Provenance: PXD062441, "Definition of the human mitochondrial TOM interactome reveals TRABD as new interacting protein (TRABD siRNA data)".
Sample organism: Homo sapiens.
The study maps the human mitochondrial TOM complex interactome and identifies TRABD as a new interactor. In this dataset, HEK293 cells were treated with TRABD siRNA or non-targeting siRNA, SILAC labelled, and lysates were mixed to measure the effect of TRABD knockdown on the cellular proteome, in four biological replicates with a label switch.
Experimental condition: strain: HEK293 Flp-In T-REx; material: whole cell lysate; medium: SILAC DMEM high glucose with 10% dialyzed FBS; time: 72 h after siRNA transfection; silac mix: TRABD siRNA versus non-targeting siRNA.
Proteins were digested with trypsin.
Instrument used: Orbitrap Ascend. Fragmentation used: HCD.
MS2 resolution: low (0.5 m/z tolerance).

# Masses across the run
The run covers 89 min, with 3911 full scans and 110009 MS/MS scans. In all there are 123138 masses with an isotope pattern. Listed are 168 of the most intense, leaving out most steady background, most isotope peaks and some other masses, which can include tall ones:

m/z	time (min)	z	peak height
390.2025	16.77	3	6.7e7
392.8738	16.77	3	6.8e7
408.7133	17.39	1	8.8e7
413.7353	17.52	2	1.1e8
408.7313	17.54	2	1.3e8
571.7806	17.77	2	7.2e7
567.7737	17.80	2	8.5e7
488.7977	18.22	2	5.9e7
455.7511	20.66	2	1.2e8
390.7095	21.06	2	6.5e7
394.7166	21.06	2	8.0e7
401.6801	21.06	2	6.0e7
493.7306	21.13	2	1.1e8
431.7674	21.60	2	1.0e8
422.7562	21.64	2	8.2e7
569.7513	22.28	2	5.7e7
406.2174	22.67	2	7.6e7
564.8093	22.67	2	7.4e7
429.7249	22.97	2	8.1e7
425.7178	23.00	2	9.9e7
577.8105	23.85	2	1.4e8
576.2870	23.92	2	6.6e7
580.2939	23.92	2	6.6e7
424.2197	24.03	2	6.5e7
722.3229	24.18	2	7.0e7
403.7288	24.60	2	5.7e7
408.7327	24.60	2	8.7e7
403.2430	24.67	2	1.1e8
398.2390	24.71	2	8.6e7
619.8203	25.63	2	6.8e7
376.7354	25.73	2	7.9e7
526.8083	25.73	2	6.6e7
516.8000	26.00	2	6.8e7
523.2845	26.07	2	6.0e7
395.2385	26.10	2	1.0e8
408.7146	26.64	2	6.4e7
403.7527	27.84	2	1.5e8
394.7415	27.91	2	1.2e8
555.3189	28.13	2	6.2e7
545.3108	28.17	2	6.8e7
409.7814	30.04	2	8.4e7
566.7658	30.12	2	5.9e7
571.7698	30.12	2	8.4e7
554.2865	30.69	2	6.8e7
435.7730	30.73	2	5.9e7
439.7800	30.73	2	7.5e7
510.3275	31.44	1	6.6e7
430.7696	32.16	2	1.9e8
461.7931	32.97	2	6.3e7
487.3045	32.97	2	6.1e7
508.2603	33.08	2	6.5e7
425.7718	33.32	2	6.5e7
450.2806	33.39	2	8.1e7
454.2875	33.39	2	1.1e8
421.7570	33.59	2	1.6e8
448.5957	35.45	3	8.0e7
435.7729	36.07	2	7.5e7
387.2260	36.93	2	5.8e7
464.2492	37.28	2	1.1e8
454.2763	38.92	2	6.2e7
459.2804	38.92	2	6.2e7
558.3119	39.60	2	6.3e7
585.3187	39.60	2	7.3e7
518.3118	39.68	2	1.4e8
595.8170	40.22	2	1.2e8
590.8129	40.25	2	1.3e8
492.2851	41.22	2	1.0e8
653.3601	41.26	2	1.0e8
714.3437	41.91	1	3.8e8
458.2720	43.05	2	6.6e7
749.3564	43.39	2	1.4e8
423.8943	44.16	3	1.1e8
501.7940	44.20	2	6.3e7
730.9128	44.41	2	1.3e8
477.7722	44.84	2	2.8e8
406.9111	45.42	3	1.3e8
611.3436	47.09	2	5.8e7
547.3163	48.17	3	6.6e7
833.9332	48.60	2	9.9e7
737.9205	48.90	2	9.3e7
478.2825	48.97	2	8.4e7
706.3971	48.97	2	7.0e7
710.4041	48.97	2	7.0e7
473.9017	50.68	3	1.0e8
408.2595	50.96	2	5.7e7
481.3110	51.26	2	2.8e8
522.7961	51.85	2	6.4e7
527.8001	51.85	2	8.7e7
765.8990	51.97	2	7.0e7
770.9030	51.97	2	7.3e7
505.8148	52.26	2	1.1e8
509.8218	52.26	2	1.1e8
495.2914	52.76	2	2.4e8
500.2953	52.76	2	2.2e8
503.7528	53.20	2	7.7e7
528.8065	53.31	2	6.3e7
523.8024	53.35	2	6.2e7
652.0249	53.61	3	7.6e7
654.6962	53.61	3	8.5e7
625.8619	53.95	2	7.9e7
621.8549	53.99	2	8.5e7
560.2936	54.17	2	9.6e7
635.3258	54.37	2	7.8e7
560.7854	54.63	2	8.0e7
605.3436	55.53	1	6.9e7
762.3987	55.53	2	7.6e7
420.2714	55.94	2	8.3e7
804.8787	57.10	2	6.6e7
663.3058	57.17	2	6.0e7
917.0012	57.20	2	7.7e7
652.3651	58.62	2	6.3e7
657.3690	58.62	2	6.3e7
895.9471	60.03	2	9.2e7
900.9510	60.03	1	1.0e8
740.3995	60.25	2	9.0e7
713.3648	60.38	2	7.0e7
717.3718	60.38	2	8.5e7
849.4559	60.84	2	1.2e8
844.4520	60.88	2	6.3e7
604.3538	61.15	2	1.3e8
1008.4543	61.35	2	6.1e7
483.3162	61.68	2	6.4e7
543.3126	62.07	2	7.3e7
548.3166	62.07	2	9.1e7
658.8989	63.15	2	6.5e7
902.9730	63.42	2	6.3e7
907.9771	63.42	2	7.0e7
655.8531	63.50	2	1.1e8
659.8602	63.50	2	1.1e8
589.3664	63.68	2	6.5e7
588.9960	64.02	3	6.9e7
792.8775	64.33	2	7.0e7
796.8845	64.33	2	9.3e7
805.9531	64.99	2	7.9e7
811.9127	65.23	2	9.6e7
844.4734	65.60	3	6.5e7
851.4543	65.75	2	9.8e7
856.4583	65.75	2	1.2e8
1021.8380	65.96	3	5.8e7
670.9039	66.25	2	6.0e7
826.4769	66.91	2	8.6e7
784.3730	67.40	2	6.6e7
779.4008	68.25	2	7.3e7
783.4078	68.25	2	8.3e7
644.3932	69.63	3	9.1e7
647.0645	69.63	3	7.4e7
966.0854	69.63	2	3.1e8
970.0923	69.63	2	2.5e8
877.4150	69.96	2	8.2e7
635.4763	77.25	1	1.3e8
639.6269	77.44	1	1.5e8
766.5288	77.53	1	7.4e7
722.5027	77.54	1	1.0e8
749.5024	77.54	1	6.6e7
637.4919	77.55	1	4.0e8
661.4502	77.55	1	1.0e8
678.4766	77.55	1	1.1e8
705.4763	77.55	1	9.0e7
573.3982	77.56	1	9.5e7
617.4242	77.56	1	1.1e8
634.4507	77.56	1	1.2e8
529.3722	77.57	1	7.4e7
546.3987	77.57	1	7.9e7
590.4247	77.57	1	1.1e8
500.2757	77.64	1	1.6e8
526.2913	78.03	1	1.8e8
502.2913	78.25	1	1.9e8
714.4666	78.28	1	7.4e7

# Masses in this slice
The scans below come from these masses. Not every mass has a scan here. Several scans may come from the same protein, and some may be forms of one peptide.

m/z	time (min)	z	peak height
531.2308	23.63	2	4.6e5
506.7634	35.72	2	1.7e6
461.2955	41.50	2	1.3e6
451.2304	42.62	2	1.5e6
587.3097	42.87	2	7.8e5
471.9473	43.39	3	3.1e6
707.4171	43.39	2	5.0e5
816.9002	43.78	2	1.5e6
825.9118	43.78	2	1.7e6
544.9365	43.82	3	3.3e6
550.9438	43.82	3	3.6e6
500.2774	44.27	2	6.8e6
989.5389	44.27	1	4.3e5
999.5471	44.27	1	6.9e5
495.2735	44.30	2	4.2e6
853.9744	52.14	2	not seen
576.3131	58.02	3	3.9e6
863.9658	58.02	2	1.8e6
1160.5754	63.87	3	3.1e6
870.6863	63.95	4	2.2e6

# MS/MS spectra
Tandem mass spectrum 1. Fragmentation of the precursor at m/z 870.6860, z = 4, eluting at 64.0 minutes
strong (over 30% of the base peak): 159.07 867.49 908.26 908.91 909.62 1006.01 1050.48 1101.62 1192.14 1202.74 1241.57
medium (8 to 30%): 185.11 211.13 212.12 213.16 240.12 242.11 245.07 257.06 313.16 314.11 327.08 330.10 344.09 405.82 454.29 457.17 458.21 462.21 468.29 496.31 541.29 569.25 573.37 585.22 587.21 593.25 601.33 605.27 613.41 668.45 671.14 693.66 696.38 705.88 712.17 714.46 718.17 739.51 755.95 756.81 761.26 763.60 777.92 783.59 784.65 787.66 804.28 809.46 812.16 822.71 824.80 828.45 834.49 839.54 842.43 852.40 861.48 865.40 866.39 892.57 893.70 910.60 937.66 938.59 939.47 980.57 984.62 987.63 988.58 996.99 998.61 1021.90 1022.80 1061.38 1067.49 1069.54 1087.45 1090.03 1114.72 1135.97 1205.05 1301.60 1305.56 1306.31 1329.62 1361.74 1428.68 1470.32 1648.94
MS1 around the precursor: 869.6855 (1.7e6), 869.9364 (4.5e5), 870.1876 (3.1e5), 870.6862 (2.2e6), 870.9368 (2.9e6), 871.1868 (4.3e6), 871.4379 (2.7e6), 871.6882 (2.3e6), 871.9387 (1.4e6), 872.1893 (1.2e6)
First choice: WSGPLSLQEVDEQPQHPLHVTYAGAAVDELGK(+8) - 0.99
Fragment ions: 159.07 [W immonium], 313.16 [b3-H2O], 405.82 [y8(2+)], 454.29 [y4], 541.29 [b5], 569.25 [y5], 668.45 [y6], 739.51 [y7], 867.49 [y9], 893.70 [y17(2+)], 938.59 [y10], 939.47 [y10 M+1], 980.57 [b9-H2O or y27(3+)], 998.61 [b9], 1006.01 [y19(2+)], 1021.90 [b18(2+)], 1090.03 [b19(2+)], 1101.62 [y11], 1192.14 [y22(2+)], 1202.74 [y12], 1241.57 [y23(2+)], 1301.60 [y13], 1306.31 [y24(2+)], 1470.32 [y27(2+)], 1648.94 [y16]

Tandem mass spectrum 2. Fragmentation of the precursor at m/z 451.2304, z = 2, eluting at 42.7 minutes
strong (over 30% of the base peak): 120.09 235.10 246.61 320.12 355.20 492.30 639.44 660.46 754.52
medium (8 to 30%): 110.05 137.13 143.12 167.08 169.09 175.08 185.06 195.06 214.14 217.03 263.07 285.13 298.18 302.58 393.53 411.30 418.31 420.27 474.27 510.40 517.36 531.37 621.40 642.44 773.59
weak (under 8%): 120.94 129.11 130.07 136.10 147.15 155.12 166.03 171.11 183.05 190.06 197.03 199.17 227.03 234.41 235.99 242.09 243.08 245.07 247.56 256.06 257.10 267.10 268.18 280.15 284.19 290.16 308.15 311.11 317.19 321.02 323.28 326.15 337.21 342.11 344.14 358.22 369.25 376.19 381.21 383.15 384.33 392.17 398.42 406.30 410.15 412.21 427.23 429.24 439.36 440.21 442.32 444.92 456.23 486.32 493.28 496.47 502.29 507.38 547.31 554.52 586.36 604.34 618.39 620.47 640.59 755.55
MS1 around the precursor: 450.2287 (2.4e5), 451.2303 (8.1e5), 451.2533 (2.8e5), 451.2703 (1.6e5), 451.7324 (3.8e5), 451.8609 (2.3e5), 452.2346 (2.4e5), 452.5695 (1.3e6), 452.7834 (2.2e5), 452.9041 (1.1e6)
First choice: DFFHGLR(+10) - 0.99
Fragment ions: 110.05 [H immonium], 120.09 [F immonium], 167.08 [y1-H2O], 185.06 [y1], 235.10 [a2], 245.07 [b2-H2O], 246.61 [y4(2+)], 263.07 [b2], 280.15 [y2-H2O], 298.18 [y2], 302.58 [b5(2+)], 320.12 [y5(2+)], 337.21 [y3-H2O], 355.20 [y3], 392.17 [b3-H2O], 410.15 [b3], 474.27 [y4-H2O], 492.30 [y4], 493.28 [y4 M+1], 639.44 [y5], 640.59 [y5 M+1]

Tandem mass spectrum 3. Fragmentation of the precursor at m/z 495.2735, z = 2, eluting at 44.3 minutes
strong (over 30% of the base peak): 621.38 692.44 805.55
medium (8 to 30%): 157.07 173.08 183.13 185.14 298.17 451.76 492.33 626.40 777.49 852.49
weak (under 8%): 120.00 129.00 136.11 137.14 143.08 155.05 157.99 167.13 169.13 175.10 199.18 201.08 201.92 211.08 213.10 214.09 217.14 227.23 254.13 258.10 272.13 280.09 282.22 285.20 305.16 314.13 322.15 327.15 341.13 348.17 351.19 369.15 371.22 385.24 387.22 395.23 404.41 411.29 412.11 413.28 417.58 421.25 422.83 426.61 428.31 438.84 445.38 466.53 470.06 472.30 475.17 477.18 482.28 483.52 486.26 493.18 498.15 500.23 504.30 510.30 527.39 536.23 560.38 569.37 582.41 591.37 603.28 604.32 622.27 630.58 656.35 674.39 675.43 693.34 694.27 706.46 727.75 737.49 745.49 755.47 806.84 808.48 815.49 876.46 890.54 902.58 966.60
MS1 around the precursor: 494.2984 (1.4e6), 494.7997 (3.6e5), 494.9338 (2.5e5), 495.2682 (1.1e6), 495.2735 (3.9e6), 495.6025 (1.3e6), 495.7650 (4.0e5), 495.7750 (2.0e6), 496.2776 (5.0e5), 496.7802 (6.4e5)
First choice: SPIAEAVFR - 0.99
Fragment ions: 157.07 [a2 or y1-H2O], 175.10 [y1], 185.14 [b2], 298.17 [b3], 305.16 [y2-NH3], 322.15 [y2], 421.25 [y3], 451.76 [y8(2+)], 492.33 [y4], 493.18 [y4 M+1], 569.37 [b6], 621.38 [y5], 622.27 [y5 M+1], 674.39 [y6-H2O], 675.43 [y6-NH3], 692.44 [y6], 693.34 [y6 M+1], 805.55 [y7], 902.58 [y8]

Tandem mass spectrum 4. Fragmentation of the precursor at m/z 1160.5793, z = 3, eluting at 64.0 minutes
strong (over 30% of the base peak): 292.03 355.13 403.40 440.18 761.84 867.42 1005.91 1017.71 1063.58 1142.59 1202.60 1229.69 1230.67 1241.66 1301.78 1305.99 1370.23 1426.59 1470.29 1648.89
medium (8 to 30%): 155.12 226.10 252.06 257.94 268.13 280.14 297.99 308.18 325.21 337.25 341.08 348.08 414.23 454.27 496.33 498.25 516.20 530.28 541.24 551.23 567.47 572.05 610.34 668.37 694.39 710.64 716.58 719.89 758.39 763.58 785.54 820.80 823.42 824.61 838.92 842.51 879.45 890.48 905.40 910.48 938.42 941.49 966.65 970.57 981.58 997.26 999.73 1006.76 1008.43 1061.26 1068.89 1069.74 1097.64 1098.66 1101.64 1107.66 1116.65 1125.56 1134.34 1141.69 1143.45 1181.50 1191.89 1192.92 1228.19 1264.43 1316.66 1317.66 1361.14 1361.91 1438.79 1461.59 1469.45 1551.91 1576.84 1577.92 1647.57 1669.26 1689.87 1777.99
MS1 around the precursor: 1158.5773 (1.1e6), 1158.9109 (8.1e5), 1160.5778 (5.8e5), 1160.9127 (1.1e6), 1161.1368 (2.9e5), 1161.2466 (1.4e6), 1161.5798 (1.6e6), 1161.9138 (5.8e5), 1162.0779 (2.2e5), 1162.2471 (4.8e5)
The same neutral mass as scan 1, at another charge and at about the same time. Shared peaks include that scan's y11, y12, y13, y16, y19(2+), y23(2+), y24(2+) and y27(2+).
First choice: WSGPLSLQEVDEQPQHPLHVTYAGAAVDELGK(+8) - 0.99
Fragment ions: 155.12 [y1], 308.18 [y3-NH3], 325.21 [y3], 454.27 [y4], 541.24 [b5], 551.23 [y5-H2O or y11(2+)], 610.34 [b6-H2O], 668.37 [y6], 719.89 [y14(2+)], 867.42 [y9], 938.42 [y10], 1005.91 [y19(2+)], 1097.64 [b10], 1098.66 [b10 M+1], 1101.64 [y11], 1202.60 [y12], 1241.66 [y23(2+)], 1301.78 [y13], 1305.99 [y24(2+)], 1370.23 [y25(2+)], 1426.59 [y26(2+)], 1438.79 [y14], 1470.29 [y27(2+)], 1551.91 [y15], 1647.57 [y31(2+)], 1648.89 [y16]

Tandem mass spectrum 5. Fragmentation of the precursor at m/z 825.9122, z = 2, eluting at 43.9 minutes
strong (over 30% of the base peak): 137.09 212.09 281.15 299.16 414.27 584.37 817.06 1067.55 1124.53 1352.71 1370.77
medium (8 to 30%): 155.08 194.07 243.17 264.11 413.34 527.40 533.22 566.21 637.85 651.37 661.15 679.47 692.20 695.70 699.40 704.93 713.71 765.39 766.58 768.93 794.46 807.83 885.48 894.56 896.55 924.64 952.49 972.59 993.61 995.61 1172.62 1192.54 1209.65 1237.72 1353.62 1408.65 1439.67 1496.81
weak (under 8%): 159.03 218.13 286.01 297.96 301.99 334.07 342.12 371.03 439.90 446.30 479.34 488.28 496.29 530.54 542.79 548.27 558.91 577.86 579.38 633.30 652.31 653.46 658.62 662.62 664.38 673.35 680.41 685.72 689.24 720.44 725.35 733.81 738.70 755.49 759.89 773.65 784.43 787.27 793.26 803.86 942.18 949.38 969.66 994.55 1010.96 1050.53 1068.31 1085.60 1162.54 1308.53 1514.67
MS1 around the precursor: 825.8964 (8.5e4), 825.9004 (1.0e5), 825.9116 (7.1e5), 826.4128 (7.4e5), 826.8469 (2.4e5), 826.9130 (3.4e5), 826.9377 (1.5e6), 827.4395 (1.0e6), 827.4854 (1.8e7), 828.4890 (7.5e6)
First choice: NR(+10)PTSISWDGLDSGK(+8) - 0.99
Fragment ions: 137.09 [y1-H2O], 155.08 [y1], 159.03 [W immonium], 194.07 [y2-H2O], 212.09 [y2], 264.11 [b2-NH3], 281.15 [b2], 299.16 [y3], 414.27 [y4], 479.34 [b4], 527.40 [y5], 548.27 [b5-H2O], 566.21 [b5], 584.37 [y6], 651.37 [a6], 679.47 [b6], 680.41 [b6 M+1], 699.40 [y7], 766.58 [b7], 768.93 [y14(2+)], 817.06 [p-H2O(2+)], 885.48 [y8], 952.49 [b8], 972.59 [y9], 1050.53 [b9-NH3], 1067.55 [b9], 1085.60 [y10], 1124.53 [b10], 1172.62 [y11], 1209.65 [a11], 1237.72 [b11], 1352.71 [b12], 1353.62 [b12 M+1], 1370.77 [y13], 1439.67 [b13], 1496.81 [b14]

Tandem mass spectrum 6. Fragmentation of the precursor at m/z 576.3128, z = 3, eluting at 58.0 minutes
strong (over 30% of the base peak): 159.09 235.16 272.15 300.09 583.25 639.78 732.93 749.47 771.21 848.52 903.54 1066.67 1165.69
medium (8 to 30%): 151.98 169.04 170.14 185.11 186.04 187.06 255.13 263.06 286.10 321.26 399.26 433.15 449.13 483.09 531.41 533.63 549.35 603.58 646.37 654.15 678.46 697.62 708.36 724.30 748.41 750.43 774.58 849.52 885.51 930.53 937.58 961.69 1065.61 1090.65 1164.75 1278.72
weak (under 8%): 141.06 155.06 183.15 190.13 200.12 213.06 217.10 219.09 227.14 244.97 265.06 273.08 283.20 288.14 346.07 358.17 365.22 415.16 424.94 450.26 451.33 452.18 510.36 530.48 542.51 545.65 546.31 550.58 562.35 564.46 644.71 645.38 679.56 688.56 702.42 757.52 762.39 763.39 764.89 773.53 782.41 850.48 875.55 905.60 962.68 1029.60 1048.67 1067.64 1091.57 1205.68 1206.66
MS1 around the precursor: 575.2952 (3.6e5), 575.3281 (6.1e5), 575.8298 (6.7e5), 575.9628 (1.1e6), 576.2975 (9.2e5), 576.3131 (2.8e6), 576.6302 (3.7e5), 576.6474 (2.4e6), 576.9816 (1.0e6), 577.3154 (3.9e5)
First choice: YVWLVYEQDR(+10)PLK(+8) - 0.99
Fragment ions: 159.09 [W immonium], 183.15 [y3(2+)], 235.16 [a2], 263.06 [b2], 365.22 [y3], 449.13 [b3], 531.41 [y4], 533.63 [y8(2+)], 562.35 [b4], 583.25 [y9(2+)], 639.78 [y10(2+)], 646.37 [y5], 732.93 [y11(2+)], 757.52 [y6-NH3], 774.58 [y6], 782.41 [y12(2+)], 885.51 [y7-H2O], 903.54 [y7], 1066.67 [y8], 1067.64 [y8 M+1], 1165.69 [y9], 1278.72 [y10]

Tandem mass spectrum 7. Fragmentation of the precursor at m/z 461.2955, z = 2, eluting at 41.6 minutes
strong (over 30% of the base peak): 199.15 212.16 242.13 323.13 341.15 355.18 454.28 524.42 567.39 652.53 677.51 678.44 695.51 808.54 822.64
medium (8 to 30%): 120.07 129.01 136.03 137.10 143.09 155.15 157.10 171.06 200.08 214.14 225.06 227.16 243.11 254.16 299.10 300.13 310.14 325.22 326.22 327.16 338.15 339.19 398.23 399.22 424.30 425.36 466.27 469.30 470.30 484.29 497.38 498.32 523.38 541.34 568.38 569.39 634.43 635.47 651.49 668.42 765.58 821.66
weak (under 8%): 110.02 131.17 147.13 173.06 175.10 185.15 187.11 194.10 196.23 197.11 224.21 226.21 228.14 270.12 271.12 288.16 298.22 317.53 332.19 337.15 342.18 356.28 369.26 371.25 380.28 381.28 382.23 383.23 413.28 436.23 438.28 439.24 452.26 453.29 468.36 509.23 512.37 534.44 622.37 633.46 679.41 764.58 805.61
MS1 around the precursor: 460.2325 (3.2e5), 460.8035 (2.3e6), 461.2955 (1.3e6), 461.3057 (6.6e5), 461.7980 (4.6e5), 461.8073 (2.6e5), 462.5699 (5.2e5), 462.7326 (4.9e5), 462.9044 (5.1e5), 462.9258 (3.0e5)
First choice: IIQLIEGK(+8) - 0.99
Fragment ions: 137.10 [y1-H2O], 155.15 [y1], 194.10 [y2-H2O], 199.15 [a2], 212.16 [y2], 227.16 [b2], 327.16 [a3], 337.15 [b3-H2O], 338.15 [b3-NH3], 341.15 [y3], 355.18 [b3], 356.28 [b3 M+1], 436.23 [y4-H2O], 454.28 [y4], 468.36 [b4], 567.39 [y5], 568.38 [y5 M+1], 695.51 [y6], 808.54 [y7]

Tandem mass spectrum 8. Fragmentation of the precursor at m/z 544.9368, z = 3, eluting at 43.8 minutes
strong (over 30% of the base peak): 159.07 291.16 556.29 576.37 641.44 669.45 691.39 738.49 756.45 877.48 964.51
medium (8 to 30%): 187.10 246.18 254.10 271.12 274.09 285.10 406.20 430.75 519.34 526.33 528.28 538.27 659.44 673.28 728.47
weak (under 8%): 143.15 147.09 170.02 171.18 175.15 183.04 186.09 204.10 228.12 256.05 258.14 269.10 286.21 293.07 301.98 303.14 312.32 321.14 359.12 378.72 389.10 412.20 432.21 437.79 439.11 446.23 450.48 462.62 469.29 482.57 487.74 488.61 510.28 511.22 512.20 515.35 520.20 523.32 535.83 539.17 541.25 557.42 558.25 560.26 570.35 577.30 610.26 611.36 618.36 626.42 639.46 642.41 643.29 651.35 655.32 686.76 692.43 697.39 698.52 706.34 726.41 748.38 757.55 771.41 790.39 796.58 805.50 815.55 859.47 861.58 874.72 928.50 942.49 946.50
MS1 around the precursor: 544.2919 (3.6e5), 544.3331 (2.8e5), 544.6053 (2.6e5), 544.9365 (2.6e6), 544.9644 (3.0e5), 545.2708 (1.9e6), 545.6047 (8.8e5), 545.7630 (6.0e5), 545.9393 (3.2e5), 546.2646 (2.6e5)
First choice: NRPTSISWDGLDSGK - 0.99
Fragment ions: 147.09 [y1], 159.07 [W immonium], 187.10 [y2-NH3], 254.10 [b2-NH3], 271.12 [b2], 291.16 [y3], 406.20 [y4], 469.29 [b4], 519.34 [y5], 528.28 [a5], 538.27 [b5-H2O], 539.17 [b5-H2O M+1], 556.29 [b5], 557.42 [b5 M+1], 576.37 [y6], 577.30 [y6 M+1], 641.44 [a6], 669.45 [b6], 691.39 [y7], 692.43 [y7 M+1], 728.47 [a7], 738.49 [b7-H2O], 756.45 [b7], 757.55 [b7 M+1], 877.48 [y8], 942.49 [b8], 964.51 [y9]

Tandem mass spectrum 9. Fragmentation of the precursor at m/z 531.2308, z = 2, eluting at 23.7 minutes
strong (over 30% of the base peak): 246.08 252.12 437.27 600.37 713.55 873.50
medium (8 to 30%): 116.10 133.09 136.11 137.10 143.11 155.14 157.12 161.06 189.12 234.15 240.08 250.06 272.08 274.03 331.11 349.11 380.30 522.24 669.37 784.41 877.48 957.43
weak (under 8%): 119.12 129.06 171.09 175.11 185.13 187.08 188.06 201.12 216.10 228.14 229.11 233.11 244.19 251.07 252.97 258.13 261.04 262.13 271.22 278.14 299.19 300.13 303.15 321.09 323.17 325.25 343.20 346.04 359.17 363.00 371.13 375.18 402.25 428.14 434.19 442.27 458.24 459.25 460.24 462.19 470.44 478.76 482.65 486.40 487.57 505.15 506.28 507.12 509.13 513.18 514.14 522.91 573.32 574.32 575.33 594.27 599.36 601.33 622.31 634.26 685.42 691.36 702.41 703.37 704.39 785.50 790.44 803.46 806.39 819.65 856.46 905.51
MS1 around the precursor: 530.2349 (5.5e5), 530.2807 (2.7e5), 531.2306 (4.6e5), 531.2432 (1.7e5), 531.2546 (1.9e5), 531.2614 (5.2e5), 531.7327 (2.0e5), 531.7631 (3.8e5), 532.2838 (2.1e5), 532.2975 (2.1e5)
First choice: NYDYYASR(+10) - 0.80 / anything else - 0.20
Fragment ions: 136.11 [Y immonium], 185.13 [y1], 250.06 [a2], 261.04 [b2-NH3], 272.08 [y2], 278.14 [b2], 325.25 [y3-H2O], 343.20 [y3], 375.18 [b3-H2O], 506.28 [y4], 507.12 [y4 M+1], 522.24 [p-H2O(2+)], 669.37 [y5], 784.41 [y6], 785.50 [y6 M+1], 790.44 [b6], 877.48 [b7]

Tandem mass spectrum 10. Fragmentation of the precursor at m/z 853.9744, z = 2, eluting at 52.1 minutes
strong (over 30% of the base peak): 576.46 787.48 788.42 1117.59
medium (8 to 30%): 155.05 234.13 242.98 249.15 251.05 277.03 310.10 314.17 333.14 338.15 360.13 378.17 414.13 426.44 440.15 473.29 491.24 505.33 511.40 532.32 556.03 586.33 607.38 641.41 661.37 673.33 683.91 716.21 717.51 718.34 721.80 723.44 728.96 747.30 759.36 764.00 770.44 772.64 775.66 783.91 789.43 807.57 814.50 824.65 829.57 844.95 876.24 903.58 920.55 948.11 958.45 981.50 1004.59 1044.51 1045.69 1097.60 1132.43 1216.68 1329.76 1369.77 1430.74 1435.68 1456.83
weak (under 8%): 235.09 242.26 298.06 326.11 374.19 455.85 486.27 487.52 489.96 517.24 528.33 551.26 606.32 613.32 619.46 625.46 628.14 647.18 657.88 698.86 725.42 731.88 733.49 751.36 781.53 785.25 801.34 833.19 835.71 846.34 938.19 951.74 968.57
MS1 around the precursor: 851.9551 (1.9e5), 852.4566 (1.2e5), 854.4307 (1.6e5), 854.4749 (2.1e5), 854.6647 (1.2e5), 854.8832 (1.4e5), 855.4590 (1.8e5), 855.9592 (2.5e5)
First choice: LYTLVLTDPDAPSR(+10)K(+8) - 0.99
Fragment ions: 155.05 [y1], 249.15 [a2], 277.03 [b2], 360.13 [b3-H2O], 378.17 [b3], 473.29 [b4-H2O], 491.24 [b4], 505.33 [y4], 576.46 [y5], 673.33 [y6-H2O], 770.44 [y7-H2O], 787.48 [b7-NH3], 788.42 [y7], 789.43 [y7 M+1], 844.95 [p-H2O(2+)], 903.58 [y8], 1004.59 [y9], 1117.59 [y10], 1216.68 [y11], 1329.76 [y12], 1430.74 [y13]

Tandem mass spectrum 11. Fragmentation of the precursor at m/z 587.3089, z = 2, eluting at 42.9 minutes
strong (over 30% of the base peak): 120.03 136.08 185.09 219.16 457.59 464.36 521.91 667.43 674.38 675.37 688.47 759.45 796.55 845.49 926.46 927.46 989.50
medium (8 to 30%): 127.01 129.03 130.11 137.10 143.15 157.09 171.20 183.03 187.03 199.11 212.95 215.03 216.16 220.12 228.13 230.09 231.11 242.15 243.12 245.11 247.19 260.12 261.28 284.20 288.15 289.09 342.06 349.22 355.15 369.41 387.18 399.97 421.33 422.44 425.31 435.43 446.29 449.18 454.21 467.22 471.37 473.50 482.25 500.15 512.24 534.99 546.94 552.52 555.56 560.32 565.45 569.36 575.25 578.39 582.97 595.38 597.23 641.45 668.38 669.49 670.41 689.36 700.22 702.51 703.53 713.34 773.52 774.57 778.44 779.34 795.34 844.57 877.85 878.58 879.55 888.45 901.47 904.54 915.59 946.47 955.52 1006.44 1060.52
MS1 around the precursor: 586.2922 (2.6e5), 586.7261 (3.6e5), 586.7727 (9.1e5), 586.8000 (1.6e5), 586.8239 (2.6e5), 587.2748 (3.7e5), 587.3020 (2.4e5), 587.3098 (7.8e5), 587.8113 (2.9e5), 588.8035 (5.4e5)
First choice: IATEAIENFR(+10) - 0.99
Fragment ions: 120.03 [F immonium], 157.09 [a2], 185.09 [y1 or b2], 446.29 [y3], 575.25 [y4], 578.39 [p-H2O(2+)], 688.47 [y5], 689.36 [y5 M+1], 759.45 [y6], 888.45 [y7], 989.50 [y8], 1060.52 [y9]

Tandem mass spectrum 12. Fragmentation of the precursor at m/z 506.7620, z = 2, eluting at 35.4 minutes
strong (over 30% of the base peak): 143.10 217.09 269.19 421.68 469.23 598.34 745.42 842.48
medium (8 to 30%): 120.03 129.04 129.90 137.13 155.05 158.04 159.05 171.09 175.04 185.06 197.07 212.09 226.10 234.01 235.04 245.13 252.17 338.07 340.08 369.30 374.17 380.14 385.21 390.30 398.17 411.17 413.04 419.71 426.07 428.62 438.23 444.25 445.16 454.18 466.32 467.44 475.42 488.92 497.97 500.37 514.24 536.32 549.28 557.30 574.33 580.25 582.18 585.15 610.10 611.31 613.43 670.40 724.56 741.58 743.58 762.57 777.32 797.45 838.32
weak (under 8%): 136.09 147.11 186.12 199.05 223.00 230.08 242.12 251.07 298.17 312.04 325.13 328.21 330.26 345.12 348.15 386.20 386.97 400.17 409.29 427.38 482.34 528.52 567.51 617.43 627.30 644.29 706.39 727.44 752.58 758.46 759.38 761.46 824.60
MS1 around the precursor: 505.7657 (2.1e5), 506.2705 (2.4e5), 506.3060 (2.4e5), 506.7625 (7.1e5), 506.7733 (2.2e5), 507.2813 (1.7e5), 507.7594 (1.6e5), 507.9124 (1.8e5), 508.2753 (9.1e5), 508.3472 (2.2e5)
First choice: GLPFEAENK(+8) - 0.99
Fragment ions: 120.03 [F immonium], 137.13 [y1-H2O], 143.10 [a2], 155.05 [y1], 171.09 [b2], 252.17 [y2-NH3], 269.19 [y2], 398.17 [y3], 421.68 [y7(2+)], 469.23 [y4], 497.97 [p-H2O(2+)], 580.25 [y5-H2O], 598.34 [y5], 745.42 [y6], 842.48 [y7]

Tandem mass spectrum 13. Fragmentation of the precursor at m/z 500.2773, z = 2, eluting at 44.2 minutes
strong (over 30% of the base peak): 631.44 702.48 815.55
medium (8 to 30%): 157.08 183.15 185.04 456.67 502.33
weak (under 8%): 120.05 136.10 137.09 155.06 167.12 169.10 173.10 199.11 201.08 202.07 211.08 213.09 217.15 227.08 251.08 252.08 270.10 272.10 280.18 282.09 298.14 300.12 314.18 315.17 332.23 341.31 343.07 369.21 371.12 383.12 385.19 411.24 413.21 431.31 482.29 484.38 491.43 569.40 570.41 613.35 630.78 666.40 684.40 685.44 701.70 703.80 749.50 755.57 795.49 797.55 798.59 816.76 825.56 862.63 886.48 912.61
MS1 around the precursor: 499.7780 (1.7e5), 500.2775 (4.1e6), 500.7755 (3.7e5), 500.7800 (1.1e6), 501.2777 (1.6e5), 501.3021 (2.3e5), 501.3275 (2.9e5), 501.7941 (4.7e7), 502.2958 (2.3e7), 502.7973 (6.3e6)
Against scan 3, this peptide measures about 10.01 Da heavier. Shared peaks include scan 3's b3 and b6. Shifted by that mass: scan 3's y2 to 332.23, y3 to 431.31, y4 to 502.33, y5 to 631.44, y6 to 702.48.
First choice: SPIAEAVFR(+10) - 0.99
Fragment ions: 120.05 [F immonium], 157.08 [a2], 185.04 [b2 or y1], 280.18 [b3-H2O], 298.14 [b3], 314.18 [y2-H2O], 332.23 [y2], 369.21 [b4], 431.31 [y3], 456.67 [y8(2+)], 484.38 [y4-H2O], 502.33 [y4], 569.40 [b6], 570.41 [b6 M+1], 613.35 [y5-H2O], 631.44 [y5], 684.40 [y6-H2O], 702.48 [y6], 815.55 [y7], 912.61 [y8]

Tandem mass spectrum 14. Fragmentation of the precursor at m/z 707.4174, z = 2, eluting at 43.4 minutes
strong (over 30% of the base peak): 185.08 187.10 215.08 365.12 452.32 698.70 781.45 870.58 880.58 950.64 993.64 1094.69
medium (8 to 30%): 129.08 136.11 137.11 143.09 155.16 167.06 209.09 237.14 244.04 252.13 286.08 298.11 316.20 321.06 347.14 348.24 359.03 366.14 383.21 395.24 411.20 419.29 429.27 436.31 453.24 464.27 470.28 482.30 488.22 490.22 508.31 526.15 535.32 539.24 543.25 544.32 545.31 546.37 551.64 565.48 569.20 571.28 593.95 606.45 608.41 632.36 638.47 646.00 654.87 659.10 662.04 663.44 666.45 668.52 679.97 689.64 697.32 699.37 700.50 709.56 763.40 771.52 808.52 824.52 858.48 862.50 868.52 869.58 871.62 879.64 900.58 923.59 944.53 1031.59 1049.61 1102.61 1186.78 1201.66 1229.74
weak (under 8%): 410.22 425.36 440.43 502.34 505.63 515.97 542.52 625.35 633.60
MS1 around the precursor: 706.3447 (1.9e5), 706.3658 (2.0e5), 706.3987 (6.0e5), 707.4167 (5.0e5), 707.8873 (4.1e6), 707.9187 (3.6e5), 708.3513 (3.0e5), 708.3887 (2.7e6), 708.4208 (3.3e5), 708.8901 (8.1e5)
First choice: LNHVAAGLVSPSLK(+8) - 0.99
Fragment ions: 155.16 [y1], 347.14 [b3-H2O], 365.12 [b3], 366.14 [b3 M+1], 436.31 [a4], 440.43 [y9(2+)], 452.32 [y4], 453.24 [y4 M+1], 464.27 [b4], 535.32 [b5], 539.24 [y5], 593.95 [y12(2+)], 606.45 [b6], 638.47 [y6], 663.44 [b7], 698.70 [p-H2O(2+)], 808.52 [y8], 858.48 [b9-NH3], 879.64 [y9], 944.53 [b10-H2O], 950.64 [y10], 1049.61 [y11], 1186.78 [y12]

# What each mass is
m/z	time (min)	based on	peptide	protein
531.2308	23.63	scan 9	NYDYYASR(+10) (uncertain)	BPNT1, if the peptide is right
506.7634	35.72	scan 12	GLPFEAENK(+8)	RBM12
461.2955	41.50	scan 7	IIQLIEGK(+8)	BPNT1
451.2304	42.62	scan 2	DFFHGLR(+10)	RBM12
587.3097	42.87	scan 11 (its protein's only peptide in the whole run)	IATEAIENFR(+10)	ABCB1 (rests on one peptide)
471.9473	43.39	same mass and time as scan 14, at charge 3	LNHVAAGLVSPSLK(+8)	SRSF11
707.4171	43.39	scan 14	LNHVAAGLVSPSLK(+8)	SRSF11
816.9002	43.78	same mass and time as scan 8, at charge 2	NRPTSISWDGLDSGK	PEBP1
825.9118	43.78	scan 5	NR(+10)PTSISWDGLDSGK(+8)	PEBP1
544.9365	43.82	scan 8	NRPTSISWDGLDSGK	PEBP1
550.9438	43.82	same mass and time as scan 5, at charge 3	NR(+10)PTSISWDGLDSGK(+8)	PEBP1
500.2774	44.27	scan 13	SPIAEAVFR(+10)	ACP1
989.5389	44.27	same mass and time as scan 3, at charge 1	SPIAEAVFR	ACP1
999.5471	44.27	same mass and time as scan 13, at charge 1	SPIAEAVFR(+10)	ACP1
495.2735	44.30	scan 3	SPIAEAVFR	ACP1
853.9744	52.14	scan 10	LYTLVLTDPDAPSR(+10)K(+8)	PEBP1
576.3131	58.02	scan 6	YVWLVYEQDR(+10)PLK(+8)	PEBP1
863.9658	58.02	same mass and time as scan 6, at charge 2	YVWLVYEQDR(+10)PLK(+8)	PEBP1
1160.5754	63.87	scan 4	WSGPLSLQEVDEQPQHPLHVTYAGAAVDELGK(+8)	PEBP1
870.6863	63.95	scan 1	WSGPLSLQEVDEQPQHPLHVTYAGAAVDELGK(+8)	PEBP1

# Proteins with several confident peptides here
- Scans 1, 4, 5, 6, 8 and 10: 4 peptides of Phosphatidylethanolamine-binding protein 1 (PEBP1, P30086). These scans cover residues 8-39, 48-77 and 120-132 of its 187 residues.
- Scans 2 and 12: 2 peptides of RNA-binding protein 12 (RBM12, Q9NTZ6). These scans cover residues 322-328 and 436-444 of its 932 residues.